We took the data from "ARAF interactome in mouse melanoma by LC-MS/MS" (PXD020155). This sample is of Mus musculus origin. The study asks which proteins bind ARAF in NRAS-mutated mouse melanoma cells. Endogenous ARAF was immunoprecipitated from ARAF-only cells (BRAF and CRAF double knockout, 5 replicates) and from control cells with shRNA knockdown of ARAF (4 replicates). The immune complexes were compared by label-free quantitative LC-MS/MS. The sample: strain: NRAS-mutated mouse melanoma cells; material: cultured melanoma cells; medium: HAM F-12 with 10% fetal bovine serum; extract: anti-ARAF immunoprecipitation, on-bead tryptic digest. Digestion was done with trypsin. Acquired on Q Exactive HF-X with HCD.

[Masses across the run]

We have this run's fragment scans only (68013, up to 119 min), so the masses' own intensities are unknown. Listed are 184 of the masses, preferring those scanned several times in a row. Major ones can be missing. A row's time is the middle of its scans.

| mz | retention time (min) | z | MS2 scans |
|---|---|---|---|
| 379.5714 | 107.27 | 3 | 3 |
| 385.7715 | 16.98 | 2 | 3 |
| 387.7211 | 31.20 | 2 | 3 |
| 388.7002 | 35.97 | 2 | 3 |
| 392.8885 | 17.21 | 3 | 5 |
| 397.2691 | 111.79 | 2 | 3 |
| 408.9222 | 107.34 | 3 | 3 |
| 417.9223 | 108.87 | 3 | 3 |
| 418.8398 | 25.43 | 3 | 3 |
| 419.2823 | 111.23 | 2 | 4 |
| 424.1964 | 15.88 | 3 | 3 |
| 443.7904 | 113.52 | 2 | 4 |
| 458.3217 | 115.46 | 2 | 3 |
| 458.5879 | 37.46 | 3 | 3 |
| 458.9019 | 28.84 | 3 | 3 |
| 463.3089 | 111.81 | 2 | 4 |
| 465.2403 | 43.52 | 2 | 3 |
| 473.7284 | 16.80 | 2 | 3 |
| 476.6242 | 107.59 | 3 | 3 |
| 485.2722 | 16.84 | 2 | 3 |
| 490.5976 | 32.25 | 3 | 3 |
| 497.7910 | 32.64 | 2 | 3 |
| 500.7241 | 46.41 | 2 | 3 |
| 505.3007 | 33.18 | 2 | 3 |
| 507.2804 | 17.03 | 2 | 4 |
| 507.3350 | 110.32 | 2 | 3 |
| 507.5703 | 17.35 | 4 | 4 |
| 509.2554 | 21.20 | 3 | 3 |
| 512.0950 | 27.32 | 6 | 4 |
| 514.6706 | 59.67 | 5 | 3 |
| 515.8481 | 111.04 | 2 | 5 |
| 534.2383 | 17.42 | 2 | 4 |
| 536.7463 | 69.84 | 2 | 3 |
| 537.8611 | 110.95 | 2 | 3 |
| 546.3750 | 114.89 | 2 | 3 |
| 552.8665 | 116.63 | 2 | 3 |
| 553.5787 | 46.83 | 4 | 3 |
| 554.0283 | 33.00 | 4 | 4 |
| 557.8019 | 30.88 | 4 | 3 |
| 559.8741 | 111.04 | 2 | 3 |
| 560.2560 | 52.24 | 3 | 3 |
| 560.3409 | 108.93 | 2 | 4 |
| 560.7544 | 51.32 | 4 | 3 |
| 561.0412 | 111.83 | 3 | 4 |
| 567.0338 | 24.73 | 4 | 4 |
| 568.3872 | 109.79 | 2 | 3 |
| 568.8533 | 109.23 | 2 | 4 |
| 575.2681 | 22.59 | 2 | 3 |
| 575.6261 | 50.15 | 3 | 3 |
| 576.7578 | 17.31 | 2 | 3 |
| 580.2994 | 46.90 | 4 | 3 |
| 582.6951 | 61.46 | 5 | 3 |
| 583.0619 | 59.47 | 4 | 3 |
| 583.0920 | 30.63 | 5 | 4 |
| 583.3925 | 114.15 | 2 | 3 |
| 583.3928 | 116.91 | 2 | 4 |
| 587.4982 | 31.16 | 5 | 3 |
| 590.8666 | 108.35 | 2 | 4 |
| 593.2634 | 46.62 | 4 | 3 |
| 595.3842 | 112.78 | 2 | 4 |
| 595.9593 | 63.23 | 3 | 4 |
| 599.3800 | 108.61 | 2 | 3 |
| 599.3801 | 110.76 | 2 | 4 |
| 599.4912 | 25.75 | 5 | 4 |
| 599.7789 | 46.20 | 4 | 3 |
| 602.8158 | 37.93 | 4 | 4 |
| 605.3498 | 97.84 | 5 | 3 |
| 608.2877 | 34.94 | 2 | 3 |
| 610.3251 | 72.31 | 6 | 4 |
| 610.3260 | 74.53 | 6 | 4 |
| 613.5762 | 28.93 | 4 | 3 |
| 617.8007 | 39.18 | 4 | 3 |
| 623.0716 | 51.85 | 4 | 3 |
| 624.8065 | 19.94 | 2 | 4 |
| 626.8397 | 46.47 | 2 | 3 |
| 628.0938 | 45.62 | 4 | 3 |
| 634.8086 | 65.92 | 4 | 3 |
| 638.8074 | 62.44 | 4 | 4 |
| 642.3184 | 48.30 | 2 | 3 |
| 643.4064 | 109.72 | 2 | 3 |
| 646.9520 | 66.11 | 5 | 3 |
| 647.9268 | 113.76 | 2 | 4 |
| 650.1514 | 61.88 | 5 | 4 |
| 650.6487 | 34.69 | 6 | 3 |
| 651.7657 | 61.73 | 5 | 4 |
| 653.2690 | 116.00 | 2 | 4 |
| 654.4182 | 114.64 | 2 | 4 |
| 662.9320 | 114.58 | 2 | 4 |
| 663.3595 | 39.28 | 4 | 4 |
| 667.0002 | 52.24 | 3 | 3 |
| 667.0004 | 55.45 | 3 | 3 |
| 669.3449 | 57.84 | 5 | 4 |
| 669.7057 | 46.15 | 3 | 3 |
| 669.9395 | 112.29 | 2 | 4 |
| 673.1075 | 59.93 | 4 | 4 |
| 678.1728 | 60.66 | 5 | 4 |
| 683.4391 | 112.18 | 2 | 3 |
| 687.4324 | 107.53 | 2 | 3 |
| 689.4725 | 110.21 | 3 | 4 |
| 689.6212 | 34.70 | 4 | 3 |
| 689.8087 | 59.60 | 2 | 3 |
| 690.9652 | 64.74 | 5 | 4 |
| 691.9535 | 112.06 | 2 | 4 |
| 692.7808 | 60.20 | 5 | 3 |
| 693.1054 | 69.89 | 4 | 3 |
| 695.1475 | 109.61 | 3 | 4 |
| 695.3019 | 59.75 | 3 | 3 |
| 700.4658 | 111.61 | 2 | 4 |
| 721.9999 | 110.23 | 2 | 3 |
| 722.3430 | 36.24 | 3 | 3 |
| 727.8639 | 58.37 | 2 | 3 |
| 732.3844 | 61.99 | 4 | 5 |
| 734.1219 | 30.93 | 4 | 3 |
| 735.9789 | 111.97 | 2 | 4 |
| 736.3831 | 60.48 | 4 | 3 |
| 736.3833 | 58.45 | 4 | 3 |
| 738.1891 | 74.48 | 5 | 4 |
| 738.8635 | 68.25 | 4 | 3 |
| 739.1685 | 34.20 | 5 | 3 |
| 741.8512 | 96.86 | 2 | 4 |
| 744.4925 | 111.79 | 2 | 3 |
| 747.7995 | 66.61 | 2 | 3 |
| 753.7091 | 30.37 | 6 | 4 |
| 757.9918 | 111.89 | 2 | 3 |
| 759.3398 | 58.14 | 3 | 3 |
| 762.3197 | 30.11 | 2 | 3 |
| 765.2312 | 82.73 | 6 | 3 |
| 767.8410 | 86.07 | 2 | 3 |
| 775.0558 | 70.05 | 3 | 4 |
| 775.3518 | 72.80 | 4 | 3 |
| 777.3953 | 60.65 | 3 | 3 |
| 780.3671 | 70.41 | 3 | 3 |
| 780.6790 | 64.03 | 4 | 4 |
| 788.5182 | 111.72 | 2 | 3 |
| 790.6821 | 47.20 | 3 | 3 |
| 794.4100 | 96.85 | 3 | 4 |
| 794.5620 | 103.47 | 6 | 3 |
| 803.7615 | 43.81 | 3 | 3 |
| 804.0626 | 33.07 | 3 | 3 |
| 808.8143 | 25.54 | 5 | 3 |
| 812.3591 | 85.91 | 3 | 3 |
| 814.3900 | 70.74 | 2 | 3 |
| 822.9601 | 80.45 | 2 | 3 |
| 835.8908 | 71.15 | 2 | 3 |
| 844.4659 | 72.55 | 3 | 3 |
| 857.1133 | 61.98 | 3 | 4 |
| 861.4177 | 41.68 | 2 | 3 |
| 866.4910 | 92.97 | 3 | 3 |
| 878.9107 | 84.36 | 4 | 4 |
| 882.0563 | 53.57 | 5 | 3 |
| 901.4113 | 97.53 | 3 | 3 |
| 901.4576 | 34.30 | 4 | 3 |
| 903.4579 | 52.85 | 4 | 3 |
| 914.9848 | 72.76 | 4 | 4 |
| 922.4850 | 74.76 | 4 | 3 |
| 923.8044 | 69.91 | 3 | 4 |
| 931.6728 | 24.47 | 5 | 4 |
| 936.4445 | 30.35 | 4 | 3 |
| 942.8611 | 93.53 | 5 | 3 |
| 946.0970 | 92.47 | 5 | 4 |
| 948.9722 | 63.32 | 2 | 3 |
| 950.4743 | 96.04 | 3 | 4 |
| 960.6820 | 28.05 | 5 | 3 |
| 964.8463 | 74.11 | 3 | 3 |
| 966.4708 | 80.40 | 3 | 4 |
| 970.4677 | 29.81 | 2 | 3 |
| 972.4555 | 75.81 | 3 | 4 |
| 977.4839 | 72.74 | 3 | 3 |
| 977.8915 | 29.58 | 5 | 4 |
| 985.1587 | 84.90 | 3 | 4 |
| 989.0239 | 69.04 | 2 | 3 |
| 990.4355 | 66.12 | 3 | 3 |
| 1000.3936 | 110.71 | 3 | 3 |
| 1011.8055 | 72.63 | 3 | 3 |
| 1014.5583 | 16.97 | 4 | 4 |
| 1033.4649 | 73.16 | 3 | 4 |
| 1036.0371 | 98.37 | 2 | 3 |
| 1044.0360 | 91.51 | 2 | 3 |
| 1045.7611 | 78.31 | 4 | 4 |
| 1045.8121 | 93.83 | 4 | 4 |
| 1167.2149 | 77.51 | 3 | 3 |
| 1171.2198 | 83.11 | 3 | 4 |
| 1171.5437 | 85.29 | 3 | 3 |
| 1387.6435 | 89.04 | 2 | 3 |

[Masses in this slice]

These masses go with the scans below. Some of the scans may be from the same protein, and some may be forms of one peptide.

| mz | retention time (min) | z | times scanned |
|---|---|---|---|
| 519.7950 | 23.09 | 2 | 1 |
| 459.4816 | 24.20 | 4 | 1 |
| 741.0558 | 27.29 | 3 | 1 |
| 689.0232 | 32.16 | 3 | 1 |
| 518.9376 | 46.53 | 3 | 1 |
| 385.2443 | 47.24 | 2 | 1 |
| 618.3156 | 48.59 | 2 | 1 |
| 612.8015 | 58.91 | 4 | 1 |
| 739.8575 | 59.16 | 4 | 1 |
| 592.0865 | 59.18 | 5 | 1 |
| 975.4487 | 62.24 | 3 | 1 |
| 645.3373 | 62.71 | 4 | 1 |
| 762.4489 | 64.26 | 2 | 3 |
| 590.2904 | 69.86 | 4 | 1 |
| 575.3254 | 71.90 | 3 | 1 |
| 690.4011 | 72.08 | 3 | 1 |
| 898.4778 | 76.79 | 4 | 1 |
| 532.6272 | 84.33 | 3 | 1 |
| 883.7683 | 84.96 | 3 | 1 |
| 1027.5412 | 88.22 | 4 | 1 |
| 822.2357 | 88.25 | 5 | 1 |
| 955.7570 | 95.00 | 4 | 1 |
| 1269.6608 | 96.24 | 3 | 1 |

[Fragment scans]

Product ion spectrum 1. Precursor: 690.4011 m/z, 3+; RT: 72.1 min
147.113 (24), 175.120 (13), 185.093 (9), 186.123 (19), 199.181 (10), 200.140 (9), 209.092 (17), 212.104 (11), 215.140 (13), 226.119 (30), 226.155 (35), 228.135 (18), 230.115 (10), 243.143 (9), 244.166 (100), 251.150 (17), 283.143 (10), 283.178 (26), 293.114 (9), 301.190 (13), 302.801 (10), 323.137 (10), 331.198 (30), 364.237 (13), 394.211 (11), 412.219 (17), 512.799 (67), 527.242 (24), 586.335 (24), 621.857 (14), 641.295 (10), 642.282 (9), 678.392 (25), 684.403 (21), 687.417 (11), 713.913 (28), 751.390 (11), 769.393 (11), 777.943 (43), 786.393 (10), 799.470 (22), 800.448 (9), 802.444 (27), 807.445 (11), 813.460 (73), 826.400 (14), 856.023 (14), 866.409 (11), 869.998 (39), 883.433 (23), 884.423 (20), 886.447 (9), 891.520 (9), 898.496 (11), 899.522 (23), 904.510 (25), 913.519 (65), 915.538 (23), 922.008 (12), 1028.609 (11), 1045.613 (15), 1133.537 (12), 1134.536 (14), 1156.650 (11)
Ranking:
1. ILRRQELDAFLAQALSPK (confidence 0.98)
Peaks accounted for: 147.113 = y1; 185.093 = internal SP; 199.181 = a2; 226.155 = y2-H2O; 244.166 = y2; 331.198 = y3; 512.799 = b8++; 621.857 = b10++; 678.392 = b11++; 684.403 = precursor-H2O+++; 713.913 = b12++; 777.943 = b13++; 813.460 = b14++; 869.998 = b15++; 904.510 = b16-H2O++; 913.519 = b16++; 922.008 = y16++; 1045.613 = y10

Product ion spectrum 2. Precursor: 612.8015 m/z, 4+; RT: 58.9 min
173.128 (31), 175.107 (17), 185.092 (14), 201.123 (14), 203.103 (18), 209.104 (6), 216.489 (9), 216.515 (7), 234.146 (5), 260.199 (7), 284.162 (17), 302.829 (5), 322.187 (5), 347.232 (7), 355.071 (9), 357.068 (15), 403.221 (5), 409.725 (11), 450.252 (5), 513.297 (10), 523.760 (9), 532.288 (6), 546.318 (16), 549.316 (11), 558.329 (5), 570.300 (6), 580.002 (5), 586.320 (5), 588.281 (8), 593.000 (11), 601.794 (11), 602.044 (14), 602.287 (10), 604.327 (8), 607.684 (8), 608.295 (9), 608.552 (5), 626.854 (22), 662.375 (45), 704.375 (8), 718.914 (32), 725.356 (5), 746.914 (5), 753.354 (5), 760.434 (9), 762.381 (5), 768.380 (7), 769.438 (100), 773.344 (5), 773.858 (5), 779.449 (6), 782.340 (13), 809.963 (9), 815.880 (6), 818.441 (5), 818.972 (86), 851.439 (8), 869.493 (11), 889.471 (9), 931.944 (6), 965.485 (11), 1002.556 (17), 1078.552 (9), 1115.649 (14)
Ranking:
1. TVTNAVVTVPAYFNDSQRQATK with a calcium ion in place of two protons (+37.947 Da) (unlocalised) (confidence 0.40)
2. something else (confidence 0.60)
Peaks accounted for: 173.128 = a2; 201.123 = b2; 284.162 = b3-H2O; 409.725 = y7++; 586.320 = b6; 608.295 = precursor-H2O++++; 608.552 = precursor-NH3++++; 773.344 = y13-H2O++; 782.340 = y13++; 818.441 = y7; 931.944 = y16++

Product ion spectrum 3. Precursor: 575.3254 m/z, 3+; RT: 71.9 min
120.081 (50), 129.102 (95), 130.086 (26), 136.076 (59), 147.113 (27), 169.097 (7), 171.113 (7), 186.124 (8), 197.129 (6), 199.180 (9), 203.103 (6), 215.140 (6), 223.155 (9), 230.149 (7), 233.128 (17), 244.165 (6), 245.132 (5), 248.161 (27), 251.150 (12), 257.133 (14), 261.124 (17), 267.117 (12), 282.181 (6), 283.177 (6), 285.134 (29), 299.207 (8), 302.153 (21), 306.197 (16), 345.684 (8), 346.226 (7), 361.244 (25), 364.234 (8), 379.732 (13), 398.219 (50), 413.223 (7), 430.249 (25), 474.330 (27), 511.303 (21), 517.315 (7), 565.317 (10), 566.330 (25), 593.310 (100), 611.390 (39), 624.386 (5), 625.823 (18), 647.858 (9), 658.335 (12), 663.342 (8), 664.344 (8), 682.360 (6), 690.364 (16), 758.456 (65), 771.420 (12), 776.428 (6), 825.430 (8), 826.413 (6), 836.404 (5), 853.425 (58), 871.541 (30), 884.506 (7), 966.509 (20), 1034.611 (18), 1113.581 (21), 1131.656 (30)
Ranking:
1. KGLMYPYIFHILTK (confidence 0.99)
Peaks accounted for: 120.081 = imm F; 129.102 = y1-H2O; 130.086 = y1-NH3; 136.076 = imm Y; 147.113 = y1; 169.097 = b2-NH3; 171.113 = internal GL; 186.124 = b2; 197.129 = internal LT-H2O; 215.140 = internal LT; 223.155 = internal HI-CO; 230.149 = y2-H2O; 233.128 = internal YP-CO; 245.132 = internal LM; 248.161 = y2; 251.150 = internal HI; 261.124 = internal YP; 282.181 = b3-NH3; 285.134 = internal FH; 299.207 = b3; 302.153 = internal GLM; 306.197 = y5++; 345.684 = b6++; 361.244 = y3; 364.234 = internal HIL; 379.732 = y6++; 398.219 = internal IFH; 413.223 = b4-NH3; 430.249 = b4; 474.330 = y4; 511.303 = internal IFHI; 565.317 = a5; 566.330 = y9++; 593.310 = b5; 611.390 = y5; 625.823 = b10++; 647.858 = y10++; 658.335 = internal PYIFH; 682.360 = b11++; 690.364 = b6; 758.456 = y6; 771.420 = internal PYIFHI; 825.430 = a7; 836.404 = b7-NH3; 853.425 = b7; 871.541 = y7; 966.509 = b8; 1034.611 = y8; 1113.581 = b9; 1131.656 = y9

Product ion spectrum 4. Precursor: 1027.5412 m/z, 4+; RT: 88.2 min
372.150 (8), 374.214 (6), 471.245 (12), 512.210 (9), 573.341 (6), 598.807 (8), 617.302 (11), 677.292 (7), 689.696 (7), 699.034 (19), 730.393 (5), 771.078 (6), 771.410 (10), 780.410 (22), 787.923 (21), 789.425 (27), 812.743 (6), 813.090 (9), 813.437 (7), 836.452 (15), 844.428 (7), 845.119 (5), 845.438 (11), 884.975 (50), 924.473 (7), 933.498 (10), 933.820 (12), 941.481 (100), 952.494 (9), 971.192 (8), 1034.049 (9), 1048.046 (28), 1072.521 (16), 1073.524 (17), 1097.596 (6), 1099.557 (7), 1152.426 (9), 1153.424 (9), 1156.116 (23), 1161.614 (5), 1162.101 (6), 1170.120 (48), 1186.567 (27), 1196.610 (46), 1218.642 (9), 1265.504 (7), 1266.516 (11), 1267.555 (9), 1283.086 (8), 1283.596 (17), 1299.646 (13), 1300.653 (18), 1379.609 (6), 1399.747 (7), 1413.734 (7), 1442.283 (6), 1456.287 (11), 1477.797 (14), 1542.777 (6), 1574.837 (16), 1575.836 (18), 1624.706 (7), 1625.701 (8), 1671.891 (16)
Ranking:
1. MRQSILEGLSFSRQNHPLPFPPPPALPFYPASVYPR (confidence 0.90)
Peaks accounted for: 573.341 = internal PPPPAL; 598.807 = y10++; 699.034 = b18+++; 730.393 = y13-H2O++; 771.410 = y7-H2O; 780.410 = b20+++; 787.923 = y14++; 789.425 = y7; 836.452 = y15++; 845.119 = b22+++; 884.975 = y16++; 933.498 = b25+++; 952.494 = y8; 971.192 = b26+++; 1048.046 = b18++; 1097.596 = b10-H2O; 1099.557 = y9; 1161.614 = b20-NH3++; 1170.120 = b20++; 1196.610 = y10; 1218.642 = b21++; 1399.747 = b25++; 1456.287 = b26++; 1477.797 = y13; 1574.837 = y14; 1575.836 = y14 13C; 1671.891 = y15

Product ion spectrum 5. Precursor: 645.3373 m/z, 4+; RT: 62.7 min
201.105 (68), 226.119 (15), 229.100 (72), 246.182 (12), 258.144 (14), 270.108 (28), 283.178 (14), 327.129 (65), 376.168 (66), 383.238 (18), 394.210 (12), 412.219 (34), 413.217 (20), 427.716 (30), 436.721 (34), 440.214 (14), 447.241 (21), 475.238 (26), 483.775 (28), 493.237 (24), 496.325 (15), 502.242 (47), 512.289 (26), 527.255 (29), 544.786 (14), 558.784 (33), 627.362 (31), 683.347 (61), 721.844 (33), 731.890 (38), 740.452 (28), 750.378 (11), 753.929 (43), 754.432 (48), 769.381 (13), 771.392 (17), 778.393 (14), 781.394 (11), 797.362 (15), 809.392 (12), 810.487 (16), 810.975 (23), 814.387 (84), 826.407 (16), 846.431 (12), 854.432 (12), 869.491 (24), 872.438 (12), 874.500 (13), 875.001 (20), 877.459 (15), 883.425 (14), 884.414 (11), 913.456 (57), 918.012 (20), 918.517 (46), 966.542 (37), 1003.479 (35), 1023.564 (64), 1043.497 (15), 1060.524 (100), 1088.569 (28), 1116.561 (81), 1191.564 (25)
Ranking:
1. YGGRHTVTMIPGDGIGPELMLHVK (confidence 0.99)
Peaks accounted for: 246.182 = y2; 270.108 = internal PGD; 327.129 = internal PGDG; 383.238 = y3; 427.716 = b8-H2O++; 436.721 = b8++; 440.214 = internal PGDGI; 483.775 = y8++; 493.237 = b9-H2O++; 496.325 = y4; 502.242 = b9++; 512.289 = y9++; 558.784 = b10++; 627.362 = y5; 721.844 = b14++; 731.890 = y14++; 740.452 = y6; 769.381 = b15-H2O++; 771.392 = b7; 778.393 = b15++; 854.432 = b8-H2O; 869.491 = y7; 872.438 = b8; 966.542 = y8; 1003.479 = b9; 1023.564 = y9; 1088.569 = a10; 1116.561 = b10

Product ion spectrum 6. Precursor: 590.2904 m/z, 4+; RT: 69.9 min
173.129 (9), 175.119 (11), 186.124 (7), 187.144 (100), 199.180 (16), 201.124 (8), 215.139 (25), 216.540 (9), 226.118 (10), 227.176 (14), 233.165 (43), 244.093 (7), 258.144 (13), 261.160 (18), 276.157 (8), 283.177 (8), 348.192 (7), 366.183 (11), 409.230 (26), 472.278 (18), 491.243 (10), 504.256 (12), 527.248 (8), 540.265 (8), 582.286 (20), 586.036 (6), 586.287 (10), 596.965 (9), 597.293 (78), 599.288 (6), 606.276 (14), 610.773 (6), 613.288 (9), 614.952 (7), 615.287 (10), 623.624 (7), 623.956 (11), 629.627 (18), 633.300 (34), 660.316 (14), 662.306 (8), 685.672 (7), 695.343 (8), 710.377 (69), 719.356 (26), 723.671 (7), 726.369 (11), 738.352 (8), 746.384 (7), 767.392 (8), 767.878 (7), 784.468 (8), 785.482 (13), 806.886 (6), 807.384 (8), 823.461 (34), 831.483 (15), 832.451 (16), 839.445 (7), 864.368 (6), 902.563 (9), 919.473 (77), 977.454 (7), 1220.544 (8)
Ranking:
1. ARFEELNADLFRGTLDPVEK with a calcium ion in place of two protons (+37.947 Da) (unlocalised) (confidence 0.40)
2. something else (confidence 0.60)
Peaks accounted for: 258.144 = y2-H2O; 276.157 = y2; 472.278 = y4; 504.256 = b4; 586.036 = precursor-NH3++++; 586.287 = precursor-NH3++++ 13C; 615.287 = b5-H2O; 629.627 = b16+++; 633.300 = b5; 746.384 = b6; 806.886 = y14++; 807.384 = y14++ 13C

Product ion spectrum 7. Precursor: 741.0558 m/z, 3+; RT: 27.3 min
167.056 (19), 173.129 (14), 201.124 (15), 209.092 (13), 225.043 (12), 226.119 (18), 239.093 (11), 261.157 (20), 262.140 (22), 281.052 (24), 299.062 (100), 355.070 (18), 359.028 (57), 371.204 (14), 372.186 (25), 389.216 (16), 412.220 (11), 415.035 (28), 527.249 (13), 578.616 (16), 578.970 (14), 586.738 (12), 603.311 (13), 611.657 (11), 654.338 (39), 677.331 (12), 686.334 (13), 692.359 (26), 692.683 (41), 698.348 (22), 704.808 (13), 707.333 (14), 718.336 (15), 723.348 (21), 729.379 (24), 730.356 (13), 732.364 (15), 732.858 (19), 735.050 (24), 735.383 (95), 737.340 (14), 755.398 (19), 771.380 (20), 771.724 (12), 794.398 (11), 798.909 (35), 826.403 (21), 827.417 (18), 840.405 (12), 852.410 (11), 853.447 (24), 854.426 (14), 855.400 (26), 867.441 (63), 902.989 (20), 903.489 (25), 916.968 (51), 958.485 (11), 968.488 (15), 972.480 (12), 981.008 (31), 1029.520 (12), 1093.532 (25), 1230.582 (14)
Ranking:
1. RQGNERQTAQQIVSHVQNK (confidence 0.90)
Peaks accounted for: 261.157 = y2; 371.204 = y3-H2O; 372.186 = y3-NH3; 389.216 = y3; 735.050 = precursor-H2O+++; 735.383 = precursor-NH3+++; 755.398 = b13++; 798.909 = b14++; 852.410 = b7-NH3; 867.441 = b15++; 916.968 = b16++; 972.480 = b17-NH3++; 981.008 = b17++; 1029.520 = b18-NH3++

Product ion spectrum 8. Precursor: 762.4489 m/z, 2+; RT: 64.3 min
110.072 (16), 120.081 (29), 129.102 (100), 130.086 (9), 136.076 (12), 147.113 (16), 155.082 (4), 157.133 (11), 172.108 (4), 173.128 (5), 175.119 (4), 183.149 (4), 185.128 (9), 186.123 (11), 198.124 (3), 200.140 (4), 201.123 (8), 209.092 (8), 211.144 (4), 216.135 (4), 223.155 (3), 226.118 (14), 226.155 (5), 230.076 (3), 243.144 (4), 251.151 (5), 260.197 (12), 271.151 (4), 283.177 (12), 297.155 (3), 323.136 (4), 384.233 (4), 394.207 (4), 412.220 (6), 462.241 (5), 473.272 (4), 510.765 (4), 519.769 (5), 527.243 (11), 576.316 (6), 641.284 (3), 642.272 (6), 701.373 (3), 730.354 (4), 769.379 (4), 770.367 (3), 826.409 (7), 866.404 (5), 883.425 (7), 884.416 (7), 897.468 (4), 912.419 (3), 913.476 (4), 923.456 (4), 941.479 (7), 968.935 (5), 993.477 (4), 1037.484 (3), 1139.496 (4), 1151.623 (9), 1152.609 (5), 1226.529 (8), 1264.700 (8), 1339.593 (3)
Ranking:
1. NRLPPEFSPLIIK (confidence 0.99)
Peaks accounted for: 120.081 = imm F; 129.102 = y1-H2O; 130.086 = y1-NH3; 147.113 = y1; 260.197 = y2; 271.151 = b2; 384.233 = b3; 462.241 = b8-H2O++; 510.765 = b9-H2O++; 519.769 = b9++; 576.316 = b10++; 923.456 = b8-H2O; 941.479 = b8; 1151.623 = b10; 1264.700 = b11

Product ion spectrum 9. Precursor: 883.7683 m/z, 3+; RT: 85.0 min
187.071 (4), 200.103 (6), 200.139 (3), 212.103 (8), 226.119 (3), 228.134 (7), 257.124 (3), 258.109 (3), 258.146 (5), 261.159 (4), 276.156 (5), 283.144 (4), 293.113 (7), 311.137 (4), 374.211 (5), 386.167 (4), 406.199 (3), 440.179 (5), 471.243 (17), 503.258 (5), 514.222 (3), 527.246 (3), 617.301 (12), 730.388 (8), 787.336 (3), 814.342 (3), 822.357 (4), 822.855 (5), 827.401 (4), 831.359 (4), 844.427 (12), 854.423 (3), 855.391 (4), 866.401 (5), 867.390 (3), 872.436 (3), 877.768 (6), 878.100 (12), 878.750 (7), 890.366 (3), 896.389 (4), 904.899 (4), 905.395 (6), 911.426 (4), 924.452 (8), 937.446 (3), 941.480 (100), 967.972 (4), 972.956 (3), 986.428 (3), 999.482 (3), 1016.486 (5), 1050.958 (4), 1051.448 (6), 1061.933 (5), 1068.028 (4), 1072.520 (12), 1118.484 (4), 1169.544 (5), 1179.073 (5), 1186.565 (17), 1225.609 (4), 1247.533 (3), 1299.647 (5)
Ranking:
1. QASDLSLIDKESDDVLERIMDEK (confidence 0.60)
2. something else (confidence 0.40)
Peaks accounted for: 200.103 = b2; 258.146 = y2-H2O; 276.156 = y2; 617.301 = y5-H2O; 877.768 = precursor-H2O+++; 878.100 = precursor-NH3+++; 911.426 = y15++; 967.972 = y16++; 999.482 = b18-NH3++; 1068.028 = y18++; 1179.073 = b21-NH3++; 1225.609 = y21++

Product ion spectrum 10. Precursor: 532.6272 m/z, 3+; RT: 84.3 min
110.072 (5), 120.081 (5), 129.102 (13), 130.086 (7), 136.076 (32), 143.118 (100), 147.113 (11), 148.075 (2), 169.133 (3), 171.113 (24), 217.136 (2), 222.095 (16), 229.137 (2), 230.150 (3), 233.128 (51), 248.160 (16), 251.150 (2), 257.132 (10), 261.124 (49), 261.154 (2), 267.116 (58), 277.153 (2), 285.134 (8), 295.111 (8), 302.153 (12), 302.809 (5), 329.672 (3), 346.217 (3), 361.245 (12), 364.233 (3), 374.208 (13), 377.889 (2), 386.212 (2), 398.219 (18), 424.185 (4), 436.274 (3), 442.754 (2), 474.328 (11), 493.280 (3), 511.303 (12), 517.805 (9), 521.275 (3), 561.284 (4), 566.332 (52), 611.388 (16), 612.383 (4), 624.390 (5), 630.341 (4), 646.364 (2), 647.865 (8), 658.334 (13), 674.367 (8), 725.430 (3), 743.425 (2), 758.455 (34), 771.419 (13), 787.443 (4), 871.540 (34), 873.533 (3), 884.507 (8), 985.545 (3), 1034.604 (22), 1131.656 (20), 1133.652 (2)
Against scan 3, the neutral mass is about 128.09 Da lighter. The peaks in common include scan 3's y4, y5, y6, y7, y8, y9, y9++ and y10++. Shifted by that mass: that scan's b3 to 171.113 (b2 here), b4 to 302.153 (b3 here).
Ranking:
1. GLMYPYIFHILTK (confidence 0.99)
Peaks accounted for: 110.072 = imm H; 120.081 = imm F; 129.102 = y1-H2O; 130.086 = y1-NH3; 136.076 = imm Y; 143.118 = a2; 147.113 = y1; 171.113 = b2; 230.150 = y2-H2O; 233.128 = internal YP-CO; 248.160 = y2; 251.150 = internal HI; 261.124 = internal YP; 267.116 = internal MY-CO; 277.153 = internal YI; 285.134 = internal FH; 295.111 = internal MY; 302.153 = b3; 361.245 = y3; 364.233 = internal HIL; 374.208 = internal PYI; 398.219 = internal IFH; 424.185 = internal YPY; 436.274 = y7++; 474.328 = y4; 511.303 = internal IFHI; 517.805 = y8++; 521.275 = internal PYIF; 561.284 = internal YIFH; 566.332 = y9++; 611.388 = y5; 647.865 = y10++; 658.334 = internal PYIFH; 758.455 = y6; 771.419 = internal PYIFHI; 871.540 = y7; 1034.604 = y8; 1131.656 = y9

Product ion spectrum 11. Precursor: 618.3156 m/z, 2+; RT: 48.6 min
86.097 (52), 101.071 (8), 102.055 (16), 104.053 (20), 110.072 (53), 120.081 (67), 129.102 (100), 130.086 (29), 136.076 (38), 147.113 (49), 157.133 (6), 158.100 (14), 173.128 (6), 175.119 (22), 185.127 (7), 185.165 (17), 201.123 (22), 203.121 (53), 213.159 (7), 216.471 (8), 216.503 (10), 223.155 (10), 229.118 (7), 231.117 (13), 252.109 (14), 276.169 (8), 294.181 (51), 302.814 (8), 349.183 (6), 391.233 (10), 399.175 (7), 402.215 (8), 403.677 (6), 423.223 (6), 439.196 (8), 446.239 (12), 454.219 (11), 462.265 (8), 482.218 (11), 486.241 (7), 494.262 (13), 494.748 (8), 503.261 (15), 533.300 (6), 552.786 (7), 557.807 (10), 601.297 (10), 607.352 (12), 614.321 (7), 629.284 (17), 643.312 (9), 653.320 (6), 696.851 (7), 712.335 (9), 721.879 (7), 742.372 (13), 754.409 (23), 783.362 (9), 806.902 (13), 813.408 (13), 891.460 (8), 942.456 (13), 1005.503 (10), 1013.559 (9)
Ranking:
1. MVNHFIAEFK (confidence 0.99)
Peaks accounted for: 86.097 = imm L/I; 102.055 = imm E; 104.053 = imm M; 110.072 = imm H; 120.081 = imm F; 129.102 = y1-H2O; 130.086 = y1-NH3; 147.113 = y1; 157.133 = internal IA-CO; 185.127 = internal IA; 203.121 = a2; 231.117 = b2; 252.109 = internal NH; 276.169 = y2-H2O; 294.181 = y2; 399.175 = internal NHF; 423.223 = y3; 446.239 = y7++; 454.219 = a4; 482.218 = b4; 494.262 = y4; 494.748 = y8-NH3++; 503.261 = y8++; 552.786 = y9++; 607.352 = y5; 629.284 = b5; 742.372 = b6; 754.409 = y6; 813.408 = b7; 891.460 = y7; 942.456 = b8; 1005.503 = y8

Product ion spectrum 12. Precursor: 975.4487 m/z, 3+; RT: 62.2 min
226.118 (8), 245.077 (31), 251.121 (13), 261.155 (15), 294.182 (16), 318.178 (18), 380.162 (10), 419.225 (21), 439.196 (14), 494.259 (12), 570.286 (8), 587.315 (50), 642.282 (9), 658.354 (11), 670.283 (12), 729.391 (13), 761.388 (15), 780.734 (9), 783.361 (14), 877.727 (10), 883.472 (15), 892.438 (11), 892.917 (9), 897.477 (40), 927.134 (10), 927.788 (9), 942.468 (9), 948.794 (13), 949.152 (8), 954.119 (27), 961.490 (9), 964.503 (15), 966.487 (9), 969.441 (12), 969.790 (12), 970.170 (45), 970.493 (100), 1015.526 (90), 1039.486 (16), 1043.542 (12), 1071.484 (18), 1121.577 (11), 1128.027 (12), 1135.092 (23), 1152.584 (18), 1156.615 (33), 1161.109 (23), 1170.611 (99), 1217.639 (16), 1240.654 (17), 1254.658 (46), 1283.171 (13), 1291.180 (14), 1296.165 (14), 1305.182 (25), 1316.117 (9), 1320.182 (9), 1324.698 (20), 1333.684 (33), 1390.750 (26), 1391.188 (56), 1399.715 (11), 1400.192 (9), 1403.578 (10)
Ranking:
1. STAGDTHLGGEDFDNRM[+15.9949]VNHFIAEFK (confidence 0.60)
2. something else (confidence 0.40)
Peaks accounted for: 294.182 = y2; 494.259 = y4; 642.282 = a7; 670.283 = b7; 761.388 = y12++; 783.361 = b8; 892.438 = y14++; 954.119 = precursor-CH4SO+++; 969.441 = precursor-H2O+++; 969.790 = precursor-NH3+++; 1071.484 = y18++; 1128.027 = y19++; 1403.578 = b14
Probable second peptide in the scan: FMTLLGHSRPIWYVGRDPAAAPATGNK [z=3] - 261.155 = y2; 318.178 = y3; 380.162 = b3; 419.225 = y4; 587.315 = y6; 658.354 = y7; 729.391 = y8; 897.477 = y10; 1043.542 = b9; 1324.698 = y14

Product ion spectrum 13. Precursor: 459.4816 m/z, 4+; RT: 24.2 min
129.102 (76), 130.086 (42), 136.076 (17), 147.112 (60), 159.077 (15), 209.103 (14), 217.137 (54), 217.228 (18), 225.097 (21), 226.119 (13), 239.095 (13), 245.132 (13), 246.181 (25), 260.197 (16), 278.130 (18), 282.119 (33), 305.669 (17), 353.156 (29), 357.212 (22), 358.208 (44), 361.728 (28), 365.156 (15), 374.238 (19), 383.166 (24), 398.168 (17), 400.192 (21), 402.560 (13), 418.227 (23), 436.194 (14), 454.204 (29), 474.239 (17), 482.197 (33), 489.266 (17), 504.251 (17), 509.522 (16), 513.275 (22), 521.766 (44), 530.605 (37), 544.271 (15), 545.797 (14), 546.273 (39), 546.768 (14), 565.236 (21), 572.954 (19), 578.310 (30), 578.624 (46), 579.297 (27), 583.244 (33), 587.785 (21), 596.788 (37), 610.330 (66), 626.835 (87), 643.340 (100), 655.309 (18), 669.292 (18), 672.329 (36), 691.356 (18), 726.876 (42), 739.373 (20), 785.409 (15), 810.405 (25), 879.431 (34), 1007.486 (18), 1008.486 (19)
Ranking:
1. TGSHAEPLARGDPGDQVK (confidence 0.99)
Peaks accounted for: 129.102 = y1-H2O; 130.086 = y1-NH3; 147.112 = y1; 159.077 = b2; 209.103 = internal HA; 225.097 = internal SH; 246.181 = y2; 282.119 = internal GSH; 353.156 = internal GSHA; 357.212 = y3-NH3; 365.156 = b4-H2O; 374.238 = y3; 383.166 = b4; 398.168 = internal PGDQ; 400.192 = internal ARGD; 418.227 = y12+++; 436.194 = b5-H2O; 454.204 = b5; 489.266 = y4; 521.766 = y10++; 530.605 = y15+++; 565.236 = b6-H2O; 578.310 = y11++; 578.624 = y17+++; 583.244 = b6; 587.785 = b12-H2O++; 596.788 = b12++; 610.330 = internal PLARGD; 626.835 = y12++; 643.340 = y6; 691.356 = y13++; 726.876 = y14++
Probable second peptide in the scan: MLQADPNK [z=2] - 245.132 = b2; 358.208 = y3; 544.271 = y5; 672.329 = y6; 785.409 = y7

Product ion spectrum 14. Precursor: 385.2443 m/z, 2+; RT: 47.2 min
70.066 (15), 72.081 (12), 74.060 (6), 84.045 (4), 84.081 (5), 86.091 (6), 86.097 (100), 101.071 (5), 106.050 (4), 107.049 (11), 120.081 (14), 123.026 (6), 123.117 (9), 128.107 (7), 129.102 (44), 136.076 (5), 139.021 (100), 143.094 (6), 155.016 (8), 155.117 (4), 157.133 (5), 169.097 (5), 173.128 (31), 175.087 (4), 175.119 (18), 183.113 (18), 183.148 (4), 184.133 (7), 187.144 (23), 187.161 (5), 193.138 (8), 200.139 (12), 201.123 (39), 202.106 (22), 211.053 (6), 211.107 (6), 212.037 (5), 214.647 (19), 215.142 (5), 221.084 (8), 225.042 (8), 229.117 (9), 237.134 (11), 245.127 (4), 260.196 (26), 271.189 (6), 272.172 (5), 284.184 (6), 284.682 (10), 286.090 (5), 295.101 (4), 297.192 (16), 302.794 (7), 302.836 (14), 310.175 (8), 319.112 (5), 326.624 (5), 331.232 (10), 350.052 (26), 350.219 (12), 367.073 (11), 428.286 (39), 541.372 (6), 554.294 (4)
Ranking:
1. DILPAIK (confidence 0.85)
2. something else (confidence 0.15)
Peaks accounted for: 70.066 = imm P; 84.081 = imm K-NH3; 86.097 = imm L/I; 129.102 = y1-H2O; 201.123 = a2; 211.107 = b2-H2O; 214.647 = y4++; 229.117 = b2; 260.196 = y2; 271.189 = y5++; 331.232 = y3; 428.286 = y4; 541.372 = y5

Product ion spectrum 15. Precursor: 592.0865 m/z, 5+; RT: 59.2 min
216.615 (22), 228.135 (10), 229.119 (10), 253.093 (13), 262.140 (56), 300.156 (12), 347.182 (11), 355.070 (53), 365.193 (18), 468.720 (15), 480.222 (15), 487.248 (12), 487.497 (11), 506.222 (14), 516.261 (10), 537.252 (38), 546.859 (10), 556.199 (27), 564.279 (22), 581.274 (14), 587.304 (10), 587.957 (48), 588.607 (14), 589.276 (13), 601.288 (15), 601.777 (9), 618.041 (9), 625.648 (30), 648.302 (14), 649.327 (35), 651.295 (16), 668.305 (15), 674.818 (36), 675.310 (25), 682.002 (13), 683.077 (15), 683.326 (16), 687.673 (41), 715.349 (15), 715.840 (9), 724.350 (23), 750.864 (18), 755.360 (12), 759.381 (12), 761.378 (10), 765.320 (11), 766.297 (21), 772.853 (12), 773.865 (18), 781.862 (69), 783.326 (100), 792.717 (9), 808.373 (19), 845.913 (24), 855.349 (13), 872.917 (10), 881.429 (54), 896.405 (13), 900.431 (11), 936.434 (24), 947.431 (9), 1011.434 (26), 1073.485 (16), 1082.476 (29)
Ranking:
1. NIHDTSDLDAIAKDVFQHSQSRTDDK (confidence 0.99)
Peaks accounted for: 228.135 = b2; 229.119 = internal DL; 253.093 = internal HD; 262.140 = y2; 300.156 = internal LDA; 347.182 = b3-H2O; 365.193 = b3; 468.720 = y8++; 480.222 = b4; 506.222 = b9++; 537.252 = y9++; 564.279 = y14+++; 581.274 = b5; 587.957 = y15+++; 589.276 = b11-H2O++; 601.288 = y10++; 625.648 = y16+++; 649.327 = y17+++; 668.305 = b6; 674.818 = y11++; 687.673 = y18+++; 715.349 = y12-H2O++; 715.840 = y12-NH3++; 724.350 = y12++; 755.360 = b14++; 765.320 = b7-H2O; 766.297 = b7-NH3; 772.853 = y13-H2O++; 781.862 = y13++; 783.326 = b7; 792.717 = y21+++; 845.913 = y14++; 872.917 = y15-NH3++; 881.429 = y15++; 896.405 = b8; 936.434 = y8; 1011.434 = b9; 1073.485 = y9; 1082.476 = b10

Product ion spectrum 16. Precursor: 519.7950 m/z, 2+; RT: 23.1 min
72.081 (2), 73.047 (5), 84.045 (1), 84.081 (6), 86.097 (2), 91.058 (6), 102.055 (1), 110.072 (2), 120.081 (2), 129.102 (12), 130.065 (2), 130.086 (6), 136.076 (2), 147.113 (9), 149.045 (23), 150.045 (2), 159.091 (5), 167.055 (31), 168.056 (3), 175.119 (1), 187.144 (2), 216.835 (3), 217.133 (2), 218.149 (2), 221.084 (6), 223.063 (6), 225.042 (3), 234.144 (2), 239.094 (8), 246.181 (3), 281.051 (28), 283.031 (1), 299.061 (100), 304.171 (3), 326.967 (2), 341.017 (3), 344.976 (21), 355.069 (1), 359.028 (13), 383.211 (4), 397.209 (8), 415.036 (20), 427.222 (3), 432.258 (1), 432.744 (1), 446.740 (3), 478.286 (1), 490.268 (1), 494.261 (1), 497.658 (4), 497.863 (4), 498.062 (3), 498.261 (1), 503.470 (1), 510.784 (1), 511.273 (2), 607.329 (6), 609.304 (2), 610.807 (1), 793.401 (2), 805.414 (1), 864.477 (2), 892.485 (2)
Ranking:
1. ARLHEWVK (confidence 0.90)
Peaks accounted for: 72.081 = imm V; 84.045 = imm E-H2O; 84.081 = imm K-NH3; 86.097 = imm L/I; 102.055 = imm E; 110.072 = imm H; 129.102 = y1-H2O; 130.086 = y1-NH3; 147.113 = y1; 159.091 = imm W; 246.181 = y2; 304.171 = b5++; 397.209 = b6++; 432.258 = y3; 446.740 = b7++; 478.286 = b4; 510.784 = precursor-H2O++; 511.273 = precursor-NH3++; 607.329 = b5; 793.401 = b6; 864.477 = a7; 892.485 = b7

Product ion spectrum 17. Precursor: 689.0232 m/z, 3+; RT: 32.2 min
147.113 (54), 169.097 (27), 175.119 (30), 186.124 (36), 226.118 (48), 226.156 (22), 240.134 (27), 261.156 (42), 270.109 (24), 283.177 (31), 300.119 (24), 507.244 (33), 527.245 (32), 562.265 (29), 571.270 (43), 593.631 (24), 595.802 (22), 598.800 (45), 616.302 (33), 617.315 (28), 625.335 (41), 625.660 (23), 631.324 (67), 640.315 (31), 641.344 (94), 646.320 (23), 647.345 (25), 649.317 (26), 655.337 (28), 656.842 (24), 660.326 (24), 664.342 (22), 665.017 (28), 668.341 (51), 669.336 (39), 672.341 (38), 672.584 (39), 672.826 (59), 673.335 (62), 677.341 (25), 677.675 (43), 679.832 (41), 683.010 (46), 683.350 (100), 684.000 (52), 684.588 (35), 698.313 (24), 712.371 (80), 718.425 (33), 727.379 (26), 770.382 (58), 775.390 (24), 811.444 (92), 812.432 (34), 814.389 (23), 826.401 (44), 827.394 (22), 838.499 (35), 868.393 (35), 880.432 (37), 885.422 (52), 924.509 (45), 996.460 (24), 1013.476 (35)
Ranking:
1. QGNERQTAQQIVSHVQNK (confidence 0.99)
Peaks accounted for: 147.113 = y1; 261.156 = y2; 507.244 = b9++; 562.265 = b10-H2O++; 571.270 = b10++; 625.335 = y5; 668.341 = b12-H2O++; 677.341 = b12++; 683.010 = precursor-H2O+++; 683.350 = precursor-NH3+++; 712.371 = y6; 811.444 = y7; 814.389 = b7; 868.393 = b8-NH3; 885.422 = b8; 924.509 = y8; 996.460 = b9-NH3; 1013.476 = b9

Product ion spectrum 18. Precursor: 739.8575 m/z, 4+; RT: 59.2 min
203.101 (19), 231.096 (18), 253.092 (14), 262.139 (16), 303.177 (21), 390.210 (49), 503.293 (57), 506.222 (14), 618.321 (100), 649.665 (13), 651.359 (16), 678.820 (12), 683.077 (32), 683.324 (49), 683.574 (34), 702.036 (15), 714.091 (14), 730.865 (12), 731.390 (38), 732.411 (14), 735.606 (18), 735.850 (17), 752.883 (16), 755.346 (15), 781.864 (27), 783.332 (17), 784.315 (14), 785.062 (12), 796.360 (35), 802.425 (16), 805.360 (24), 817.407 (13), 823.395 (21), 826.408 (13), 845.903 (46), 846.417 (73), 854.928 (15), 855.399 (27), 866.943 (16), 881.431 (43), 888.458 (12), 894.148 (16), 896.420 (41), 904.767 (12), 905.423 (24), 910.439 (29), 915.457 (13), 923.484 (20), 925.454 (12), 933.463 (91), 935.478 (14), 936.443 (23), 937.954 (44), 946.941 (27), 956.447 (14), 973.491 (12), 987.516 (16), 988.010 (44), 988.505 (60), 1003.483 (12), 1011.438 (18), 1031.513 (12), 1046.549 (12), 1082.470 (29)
Same neutral mass as scan 15, in a different charge state and at about the same time. Recurring here: scan 15's b9, b9++, b10, y2, y8, y13++, y14++ and y15++.
Ranking:
1. NIHDTSDLDAIAKDVFQHSQSRTDDK (confidence 0.90)
Peaks accounted for: 231.096 = y4-NH3++; 262.139 = y2; 506.222 = b9++; 683.077 = y24++++; 683.324 = y24++++ 13C; 683.574 = y24++++ 13C2; 735.606 = precursor-NH3++++; 735.850 = precursor-NH3++++ 13C; 781.864 = y13++; 783.332 = b7; 826.408 = y22+++; 845.903 = y14++; 881.431 = y15++; 896.420 = b8; 910.439 = y24+++; 933.463 = b17-H2O++; 936.443 = y8; 937.954 = y16++; 973.491 = y17++; 1011.438 = b9; 1082.470 = b10

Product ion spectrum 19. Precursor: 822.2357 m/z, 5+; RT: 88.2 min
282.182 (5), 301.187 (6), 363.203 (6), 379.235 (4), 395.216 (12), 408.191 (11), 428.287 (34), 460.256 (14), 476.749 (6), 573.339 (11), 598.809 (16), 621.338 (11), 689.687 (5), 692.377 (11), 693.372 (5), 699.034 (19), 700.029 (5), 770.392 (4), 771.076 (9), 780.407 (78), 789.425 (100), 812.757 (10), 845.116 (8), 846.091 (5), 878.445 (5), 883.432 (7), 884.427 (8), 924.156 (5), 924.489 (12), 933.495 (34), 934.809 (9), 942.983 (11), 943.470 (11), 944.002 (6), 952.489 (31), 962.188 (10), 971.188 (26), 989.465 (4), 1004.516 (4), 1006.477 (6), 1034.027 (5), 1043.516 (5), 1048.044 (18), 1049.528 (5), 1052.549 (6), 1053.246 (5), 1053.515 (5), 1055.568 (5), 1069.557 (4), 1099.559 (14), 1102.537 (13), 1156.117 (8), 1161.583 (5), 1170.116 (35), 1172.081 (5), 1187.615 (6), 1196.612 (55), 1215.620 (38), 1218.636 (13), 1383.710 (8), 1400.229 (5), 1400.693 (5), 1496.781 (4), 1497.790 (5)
The same neutral mass as scan 4, in a different charge state and at about the same time. Shared peaks include scan 4's b22+++, b25+++, b26+++, y7, y8, y9, y10 and y10++.
Ranking:
1. MRQSILEGLSFSRQNHPLPFPPPPALPFYPASVYPR (confidence 0.90)
Peaks accounted for: 282.182 = internal PAL; 363.203 = internal PPPA; 379.235 = internal PPAL; 395.216 = y7++; 408.191 = internal PFY; 460.256 = internal PPPPA; 476.749 = y8++; 573.339 = internal PPPPAL; 598.809 = y10++; 621.338 = y5; 692.377 = y6; 699.034 = b18+++; 780.407 = b20+++; 789.425 = y7; 812.757 = b21+++; 845.116 = b22+++; 933.495 = b25+++; 942.983 = b16++; 952.489 = y8; 971.188 = b26+++; 1048.044 = b18++; 1052.549 = b28+++; 1099.559 = y9; 1161.583 = b20-NH3++; 1170.116 = b20++; 1196.612 = y10; 1218.636 = b21++; 1496.781 = y26++

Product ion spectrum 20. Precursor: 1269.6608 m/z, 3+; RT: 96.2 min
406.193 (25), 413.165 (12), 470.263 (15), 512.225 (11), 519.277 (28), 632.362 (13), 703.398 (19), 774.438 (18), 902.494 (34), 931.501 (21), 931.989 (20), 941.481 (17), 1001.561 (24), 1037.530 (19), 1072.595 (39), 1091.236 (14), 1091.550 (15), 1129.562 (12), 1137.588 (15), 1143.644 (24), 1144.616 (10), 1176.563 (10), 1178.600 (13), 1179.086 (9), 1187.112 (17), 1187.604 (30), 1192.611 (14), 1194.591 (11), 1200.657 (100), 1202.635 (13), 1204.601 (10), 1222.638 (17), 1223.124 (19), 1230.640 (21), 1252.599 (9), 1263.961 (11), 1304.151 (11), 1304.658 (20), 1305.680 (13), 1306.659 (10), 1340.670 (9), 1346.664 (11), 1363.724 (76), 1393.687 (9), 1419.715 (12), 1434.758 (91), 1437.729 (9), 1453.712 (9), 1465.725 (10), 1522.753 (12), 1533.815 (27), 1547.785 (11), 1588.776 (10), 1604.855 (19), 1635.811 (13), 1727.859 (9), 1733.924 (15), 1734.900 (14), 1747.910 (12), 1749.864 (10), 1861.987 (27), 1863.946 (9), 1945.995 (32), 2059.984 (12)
Ranking:
1. LLQDFFNGKELNKSINPDEAVAYGAAVQAAILSGDK (confidence 0.99)
Peaks accounted for: 406.193 = y4; 413.165 = internal PDEA; 470.263 = b4; 519.277 = y5; 632.362 = y6; 703.398 = y7; 774.438 = y8; 902.494 = y9; 931.501 = b16++; 1001.561 = y10; 1037.530 = b18++; 1072.595 = y11; 1137.588 = b20++; 1143.644 = y12; 1178.600 = b21-NH3++; 1187.112 = b21++; 1187.604 = b21++ 13C; 1192.611 = b10; 1200.657 = y13; 1222.638 = b22++; 1263.961 = precursor-NH3+++; 1304.151 = b23++; 1304.658 = b23++ 13C; 1305.680 = b11; 1363.724 = y14; 1419.715 = b12; 1434.758 = y15; 1533.815 = y16; 1604.855 = y17; 1635.811 = b31-H2O++; 1733.924 = y18; 1747.910 = b15; 1861.987 = b16; 1945.995 = y20

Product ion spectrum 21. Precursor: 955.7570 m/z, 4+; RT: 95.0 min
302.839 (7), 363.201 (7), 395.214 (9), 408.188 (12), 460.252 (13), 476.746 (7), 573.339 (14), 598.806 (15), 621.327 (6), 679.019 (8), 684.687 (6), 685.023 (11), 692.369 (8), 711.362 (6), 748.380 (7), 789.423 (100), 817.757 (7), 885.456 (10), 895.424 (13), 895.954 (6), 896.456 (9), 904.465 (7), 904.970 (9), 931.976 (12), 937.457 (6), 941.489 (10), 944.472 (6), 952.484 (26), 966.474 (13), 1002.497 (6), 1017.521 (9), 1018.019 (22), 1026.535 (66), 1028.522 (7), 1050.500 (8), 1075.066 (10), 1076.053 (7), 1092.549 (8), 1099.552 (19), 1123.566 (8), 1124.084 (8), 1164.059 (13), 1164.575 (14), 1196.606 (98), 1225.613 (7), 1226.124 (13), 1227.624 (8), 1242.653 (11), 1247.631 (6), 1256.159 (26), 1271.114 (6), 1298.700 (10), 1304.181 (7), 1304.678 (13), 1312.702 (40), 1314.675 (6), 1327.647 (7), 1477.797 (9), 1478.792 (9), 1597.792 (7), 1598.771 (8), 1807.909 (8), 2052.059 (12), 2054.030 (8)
Relative to scan 4, the neutral mass is about 287.14 Da lighter. Recurring here: that scan's y7, y8, y9, y10, y10++ and y13. Moved by the same mass, divided by the ion's charge: scan 4's b18++ to 904.465 (b16++ here), b20++ to 1026.535 (b18++ here), b20+++ to 684.687 (b18+++ here), b21++ to 1075.066 (b19++ here), b25++ to 1256.159 (b23++ here).
Ranking:
1. QSILEGLSFSRQNHPLPFPPPPALPFYPASVYPR (confidence 0.90)
Peaks accounted for: 363.201 = internal PPPA; 395.214 = y7++; 408.188 = internal PFY; 460.252 = internal PPPPA; 476.746 = y8++; 573.339 = internal PPPPAL; 598.806 = y10++; 621.327 = y5; 684.687 = b18+++; 685.023 = b18+++ 13C; 692.369 = y6; 789.423 = y7; 895.954 = b16-NH3++; 896.456 = b16-NH3++ 13C; 904.465 = b16++; 904.970 = b16++ 13C; 944.472 = b17-NH3++; 952.484 = y8; 1017.521 = b18-H2O++; 1018.019 = b18-NH3++; 1026.535 = b18++; 1075.066 = b19++; 1099.552 = y9; 1196.606 = y10; 1247.631 = b23-NH3++; 1256.159 = b23++; 1304.181 = b24-NH3++; 1304.678 = b24-NH3++ 13C; 1312.702 = b24++; 1477.797 = y13; 1478.792 = y13 13C; 1597.792 = b14; 1807.909 = b16; 2052.059 = b18

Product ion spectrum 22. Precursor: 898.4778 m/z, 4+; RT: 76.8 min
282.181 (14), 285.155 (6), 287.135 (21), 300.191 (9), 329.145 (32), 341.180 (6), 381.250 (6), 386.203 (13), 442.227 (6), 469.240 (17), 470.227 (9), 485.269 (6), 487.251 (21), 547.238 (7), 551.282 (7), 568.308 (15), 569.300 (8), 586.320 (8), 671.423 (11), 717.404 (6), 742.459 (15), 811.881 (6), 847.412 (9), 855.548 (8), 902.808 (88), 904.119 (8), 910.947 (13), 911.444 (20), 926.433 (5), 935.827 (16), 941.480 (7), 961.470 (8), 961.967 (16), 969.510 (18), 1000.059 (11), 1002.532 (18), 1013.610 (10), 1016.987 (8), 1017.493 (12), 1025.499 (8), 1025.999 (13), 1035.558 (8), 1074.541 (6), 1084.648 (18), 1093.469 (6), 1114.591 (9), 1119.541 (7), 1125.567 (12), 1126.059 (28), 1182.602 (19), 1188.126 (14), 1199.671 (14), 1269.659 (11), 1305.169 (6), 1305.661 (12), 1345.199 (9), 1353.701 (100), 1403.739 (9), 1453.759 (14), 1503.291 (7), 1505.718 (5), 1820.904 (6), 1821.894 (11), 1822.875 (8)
Ranking:
1. TVTNAVVTVPAYFNDSQRQATKDAGTIAGLNVLR (confidence 0.90)
Peaks accounted for: 282.181 = internal VVT-H2O; 285.155 = internal NAV; 287.135 = internal TNA; 300.191 = internal VVT; 386.203 = internal VTNA; 469.240 = b5-H2O; 470.227 = b5-NH3; 487.251 = b5; 568.308 = b6-H2O; 569.300 = b6-NH3; 586.320 = b6; 671.423 = y6; 742.459 = y7; 855.548 = y8; 902.808 = y25+++; 935.827 = y26+++; 969.510 = y27+++; 1000.059 = y19++; 1002.532 = y28+++; 1013.610 = y10; 1035.558 = y29+++; 1084.648 = y11; 1114.591 = y21++; 1188.126 = y22++; 1199.671 = y12; 1269.659 = y23++; 1305.169 = y24++; 1305.661 = y24++ 13C; 1345.199 = y25-NH3++; 1353.701 = y25++; 1453.759 = y27++; 1503.291 = y28++

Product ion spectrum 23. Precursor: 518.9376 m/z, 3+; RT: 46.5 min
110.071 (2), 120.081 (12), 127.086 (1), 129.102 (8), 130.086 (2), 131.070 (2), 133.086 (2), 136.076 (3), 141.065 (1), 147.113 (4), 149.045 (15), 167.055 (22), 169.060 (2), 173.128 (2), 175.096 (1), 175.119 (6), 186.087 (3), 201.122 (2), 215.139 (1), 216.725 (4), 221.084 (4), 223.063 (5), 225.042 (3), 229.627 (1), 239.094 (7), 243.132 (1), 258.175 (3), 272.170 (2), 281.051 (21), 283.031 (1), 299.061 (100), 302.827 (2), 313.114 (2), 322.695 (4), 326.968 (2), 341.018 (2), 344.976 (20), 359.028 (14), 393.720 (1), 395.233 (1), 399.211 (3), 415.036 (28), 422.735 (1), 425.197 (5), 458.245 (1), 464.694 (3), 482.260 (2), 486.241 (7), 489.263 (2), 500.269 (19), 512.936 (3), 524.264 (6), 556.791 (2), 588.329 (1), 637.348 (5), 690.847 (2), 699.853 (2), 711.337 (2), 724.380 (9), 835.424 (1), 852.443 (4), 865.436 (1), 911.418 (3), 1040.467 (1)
Ranking:
1. [-17.0265]-QSNLREAEEALRR (confidence 0.90)
Peaks accounted for: 175.119 = y1; 258.175 = y4++; 313.114 = b3; 322.695 = y5++; 422.735 = y7++; 512.936 = precursor-H2O+++; 556.791 = y9-NH3++; 690.847 = b12++; 711.337 = b6; 911.418 = b8; 1040.467 = b9

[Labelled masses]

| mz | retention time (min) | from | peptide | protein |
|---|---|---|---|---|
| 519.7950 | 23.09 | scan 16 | ARLHEWVK | FAM120A |
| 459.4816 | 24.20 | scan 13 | TGSHAEPLARGDPGDQVK | FAM120A |
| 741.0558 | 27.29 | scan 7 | RQGNERQTAQQIVSHVQNK | FAM120A |
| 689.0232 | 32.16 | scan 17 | QGNERQTAQQIVSHVQNK | FAM120A |
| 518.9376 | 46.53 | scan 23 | [-17.0265]-QSNLREAEEALRR | Taf5 |
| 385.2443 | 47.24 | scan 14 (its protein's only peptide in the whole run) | DILPAIK | Trpc5os (rests on one peptide) |
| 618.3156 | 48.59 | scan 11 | MVNHFIAEFK | Hspa8 |
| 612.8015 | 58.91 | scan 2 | TVTNAVVTVPAYFNDSQRQATK, carrying a calcium ion in place of two protons (+37.947 Da) at an undetermined site (only a guess) | Hspa8, if the peptide is right |
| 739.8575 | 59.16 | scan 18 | NIHDTSDLDAIAKDVFQHSQSRTDDK | FAM120A |
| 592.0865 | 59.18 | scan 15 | NIHDTSDLDAIAKDVFQHSQSRTDDK | FAM120A |
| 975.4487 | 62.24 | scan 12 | STAGDTHLGGEDFDNRM[+15.9949]VNHFIAEFK (uncertain) | Hspa8, if the peptide is right |
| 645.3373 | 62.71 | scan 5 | YGGRHTVTMIPGDGIGPELMLHVK | Idh3g |
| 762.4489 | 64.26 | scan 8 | NRLPPEFSPLIIK | FAM120A |
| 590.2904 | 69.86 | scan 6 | ARFEELNADLFRGTLDPVEK + a calcium ion in place of two protons (+37.947 Da) (site open) (only a guess) | Hspa8, if the peptide is right |
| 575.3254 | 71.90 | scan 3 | KGLMYPYIFHILTK | FAM120A |
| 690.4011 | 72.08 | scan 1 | ILRRQELDAFLAQALSPK | FAM120A |
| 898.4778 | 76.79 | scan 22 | TVTNAVVTVPAYFNDSQRQATKDAGTIAGLNVLR | Hspa8 |
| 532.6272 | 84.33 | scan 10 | GLMYPYIFHILTK | FAM120A |
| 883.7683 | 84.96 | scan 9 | QASDLSLIDKESDDVLERIMDEK (uncertain) | Taf5, if the peptide is right |
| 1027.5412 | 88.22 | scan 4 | MRQSILEGLSFSRQNHPLPFPPPPALPFYPASVYPR | FAM120A |
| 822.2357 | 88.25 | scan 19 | MRQSILEGLSFSRQNHPLPFPPPPALPFYPASVYPR | FAM120A |
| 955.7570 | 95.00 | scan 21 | QSILEGLSFSRQNHPLPFPPPPALPFYPASVYPR | FAM120A |
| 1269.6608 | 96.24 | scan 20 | LLQDFFNGKELNKSINPDEAVAYGAAVQAAILSGDK | Hspa8 |

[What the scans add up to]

- Scans 1, 3, 4, 7, 8, 10, 13, 15, 16, 17, 18, 19 and 21: 11 peptides of Constitutive coactivator of PPAR-gamma-like protein 1 (FAM120A, Q6A0A9). These scans cover residues 103-129, 292-317, 483-500, 563-576, 629-641, 728-745 and 836-871 of its 1112 residues.
- Scans 11, 20 and 22: 3 peptides of Heat shock cognate 71 kDa protein (Hspa8, P63017). These scans cover residues 138-171, 237-246 and 349-384 of its 646 residues. Scans 2, 6 and 12 may belong here too.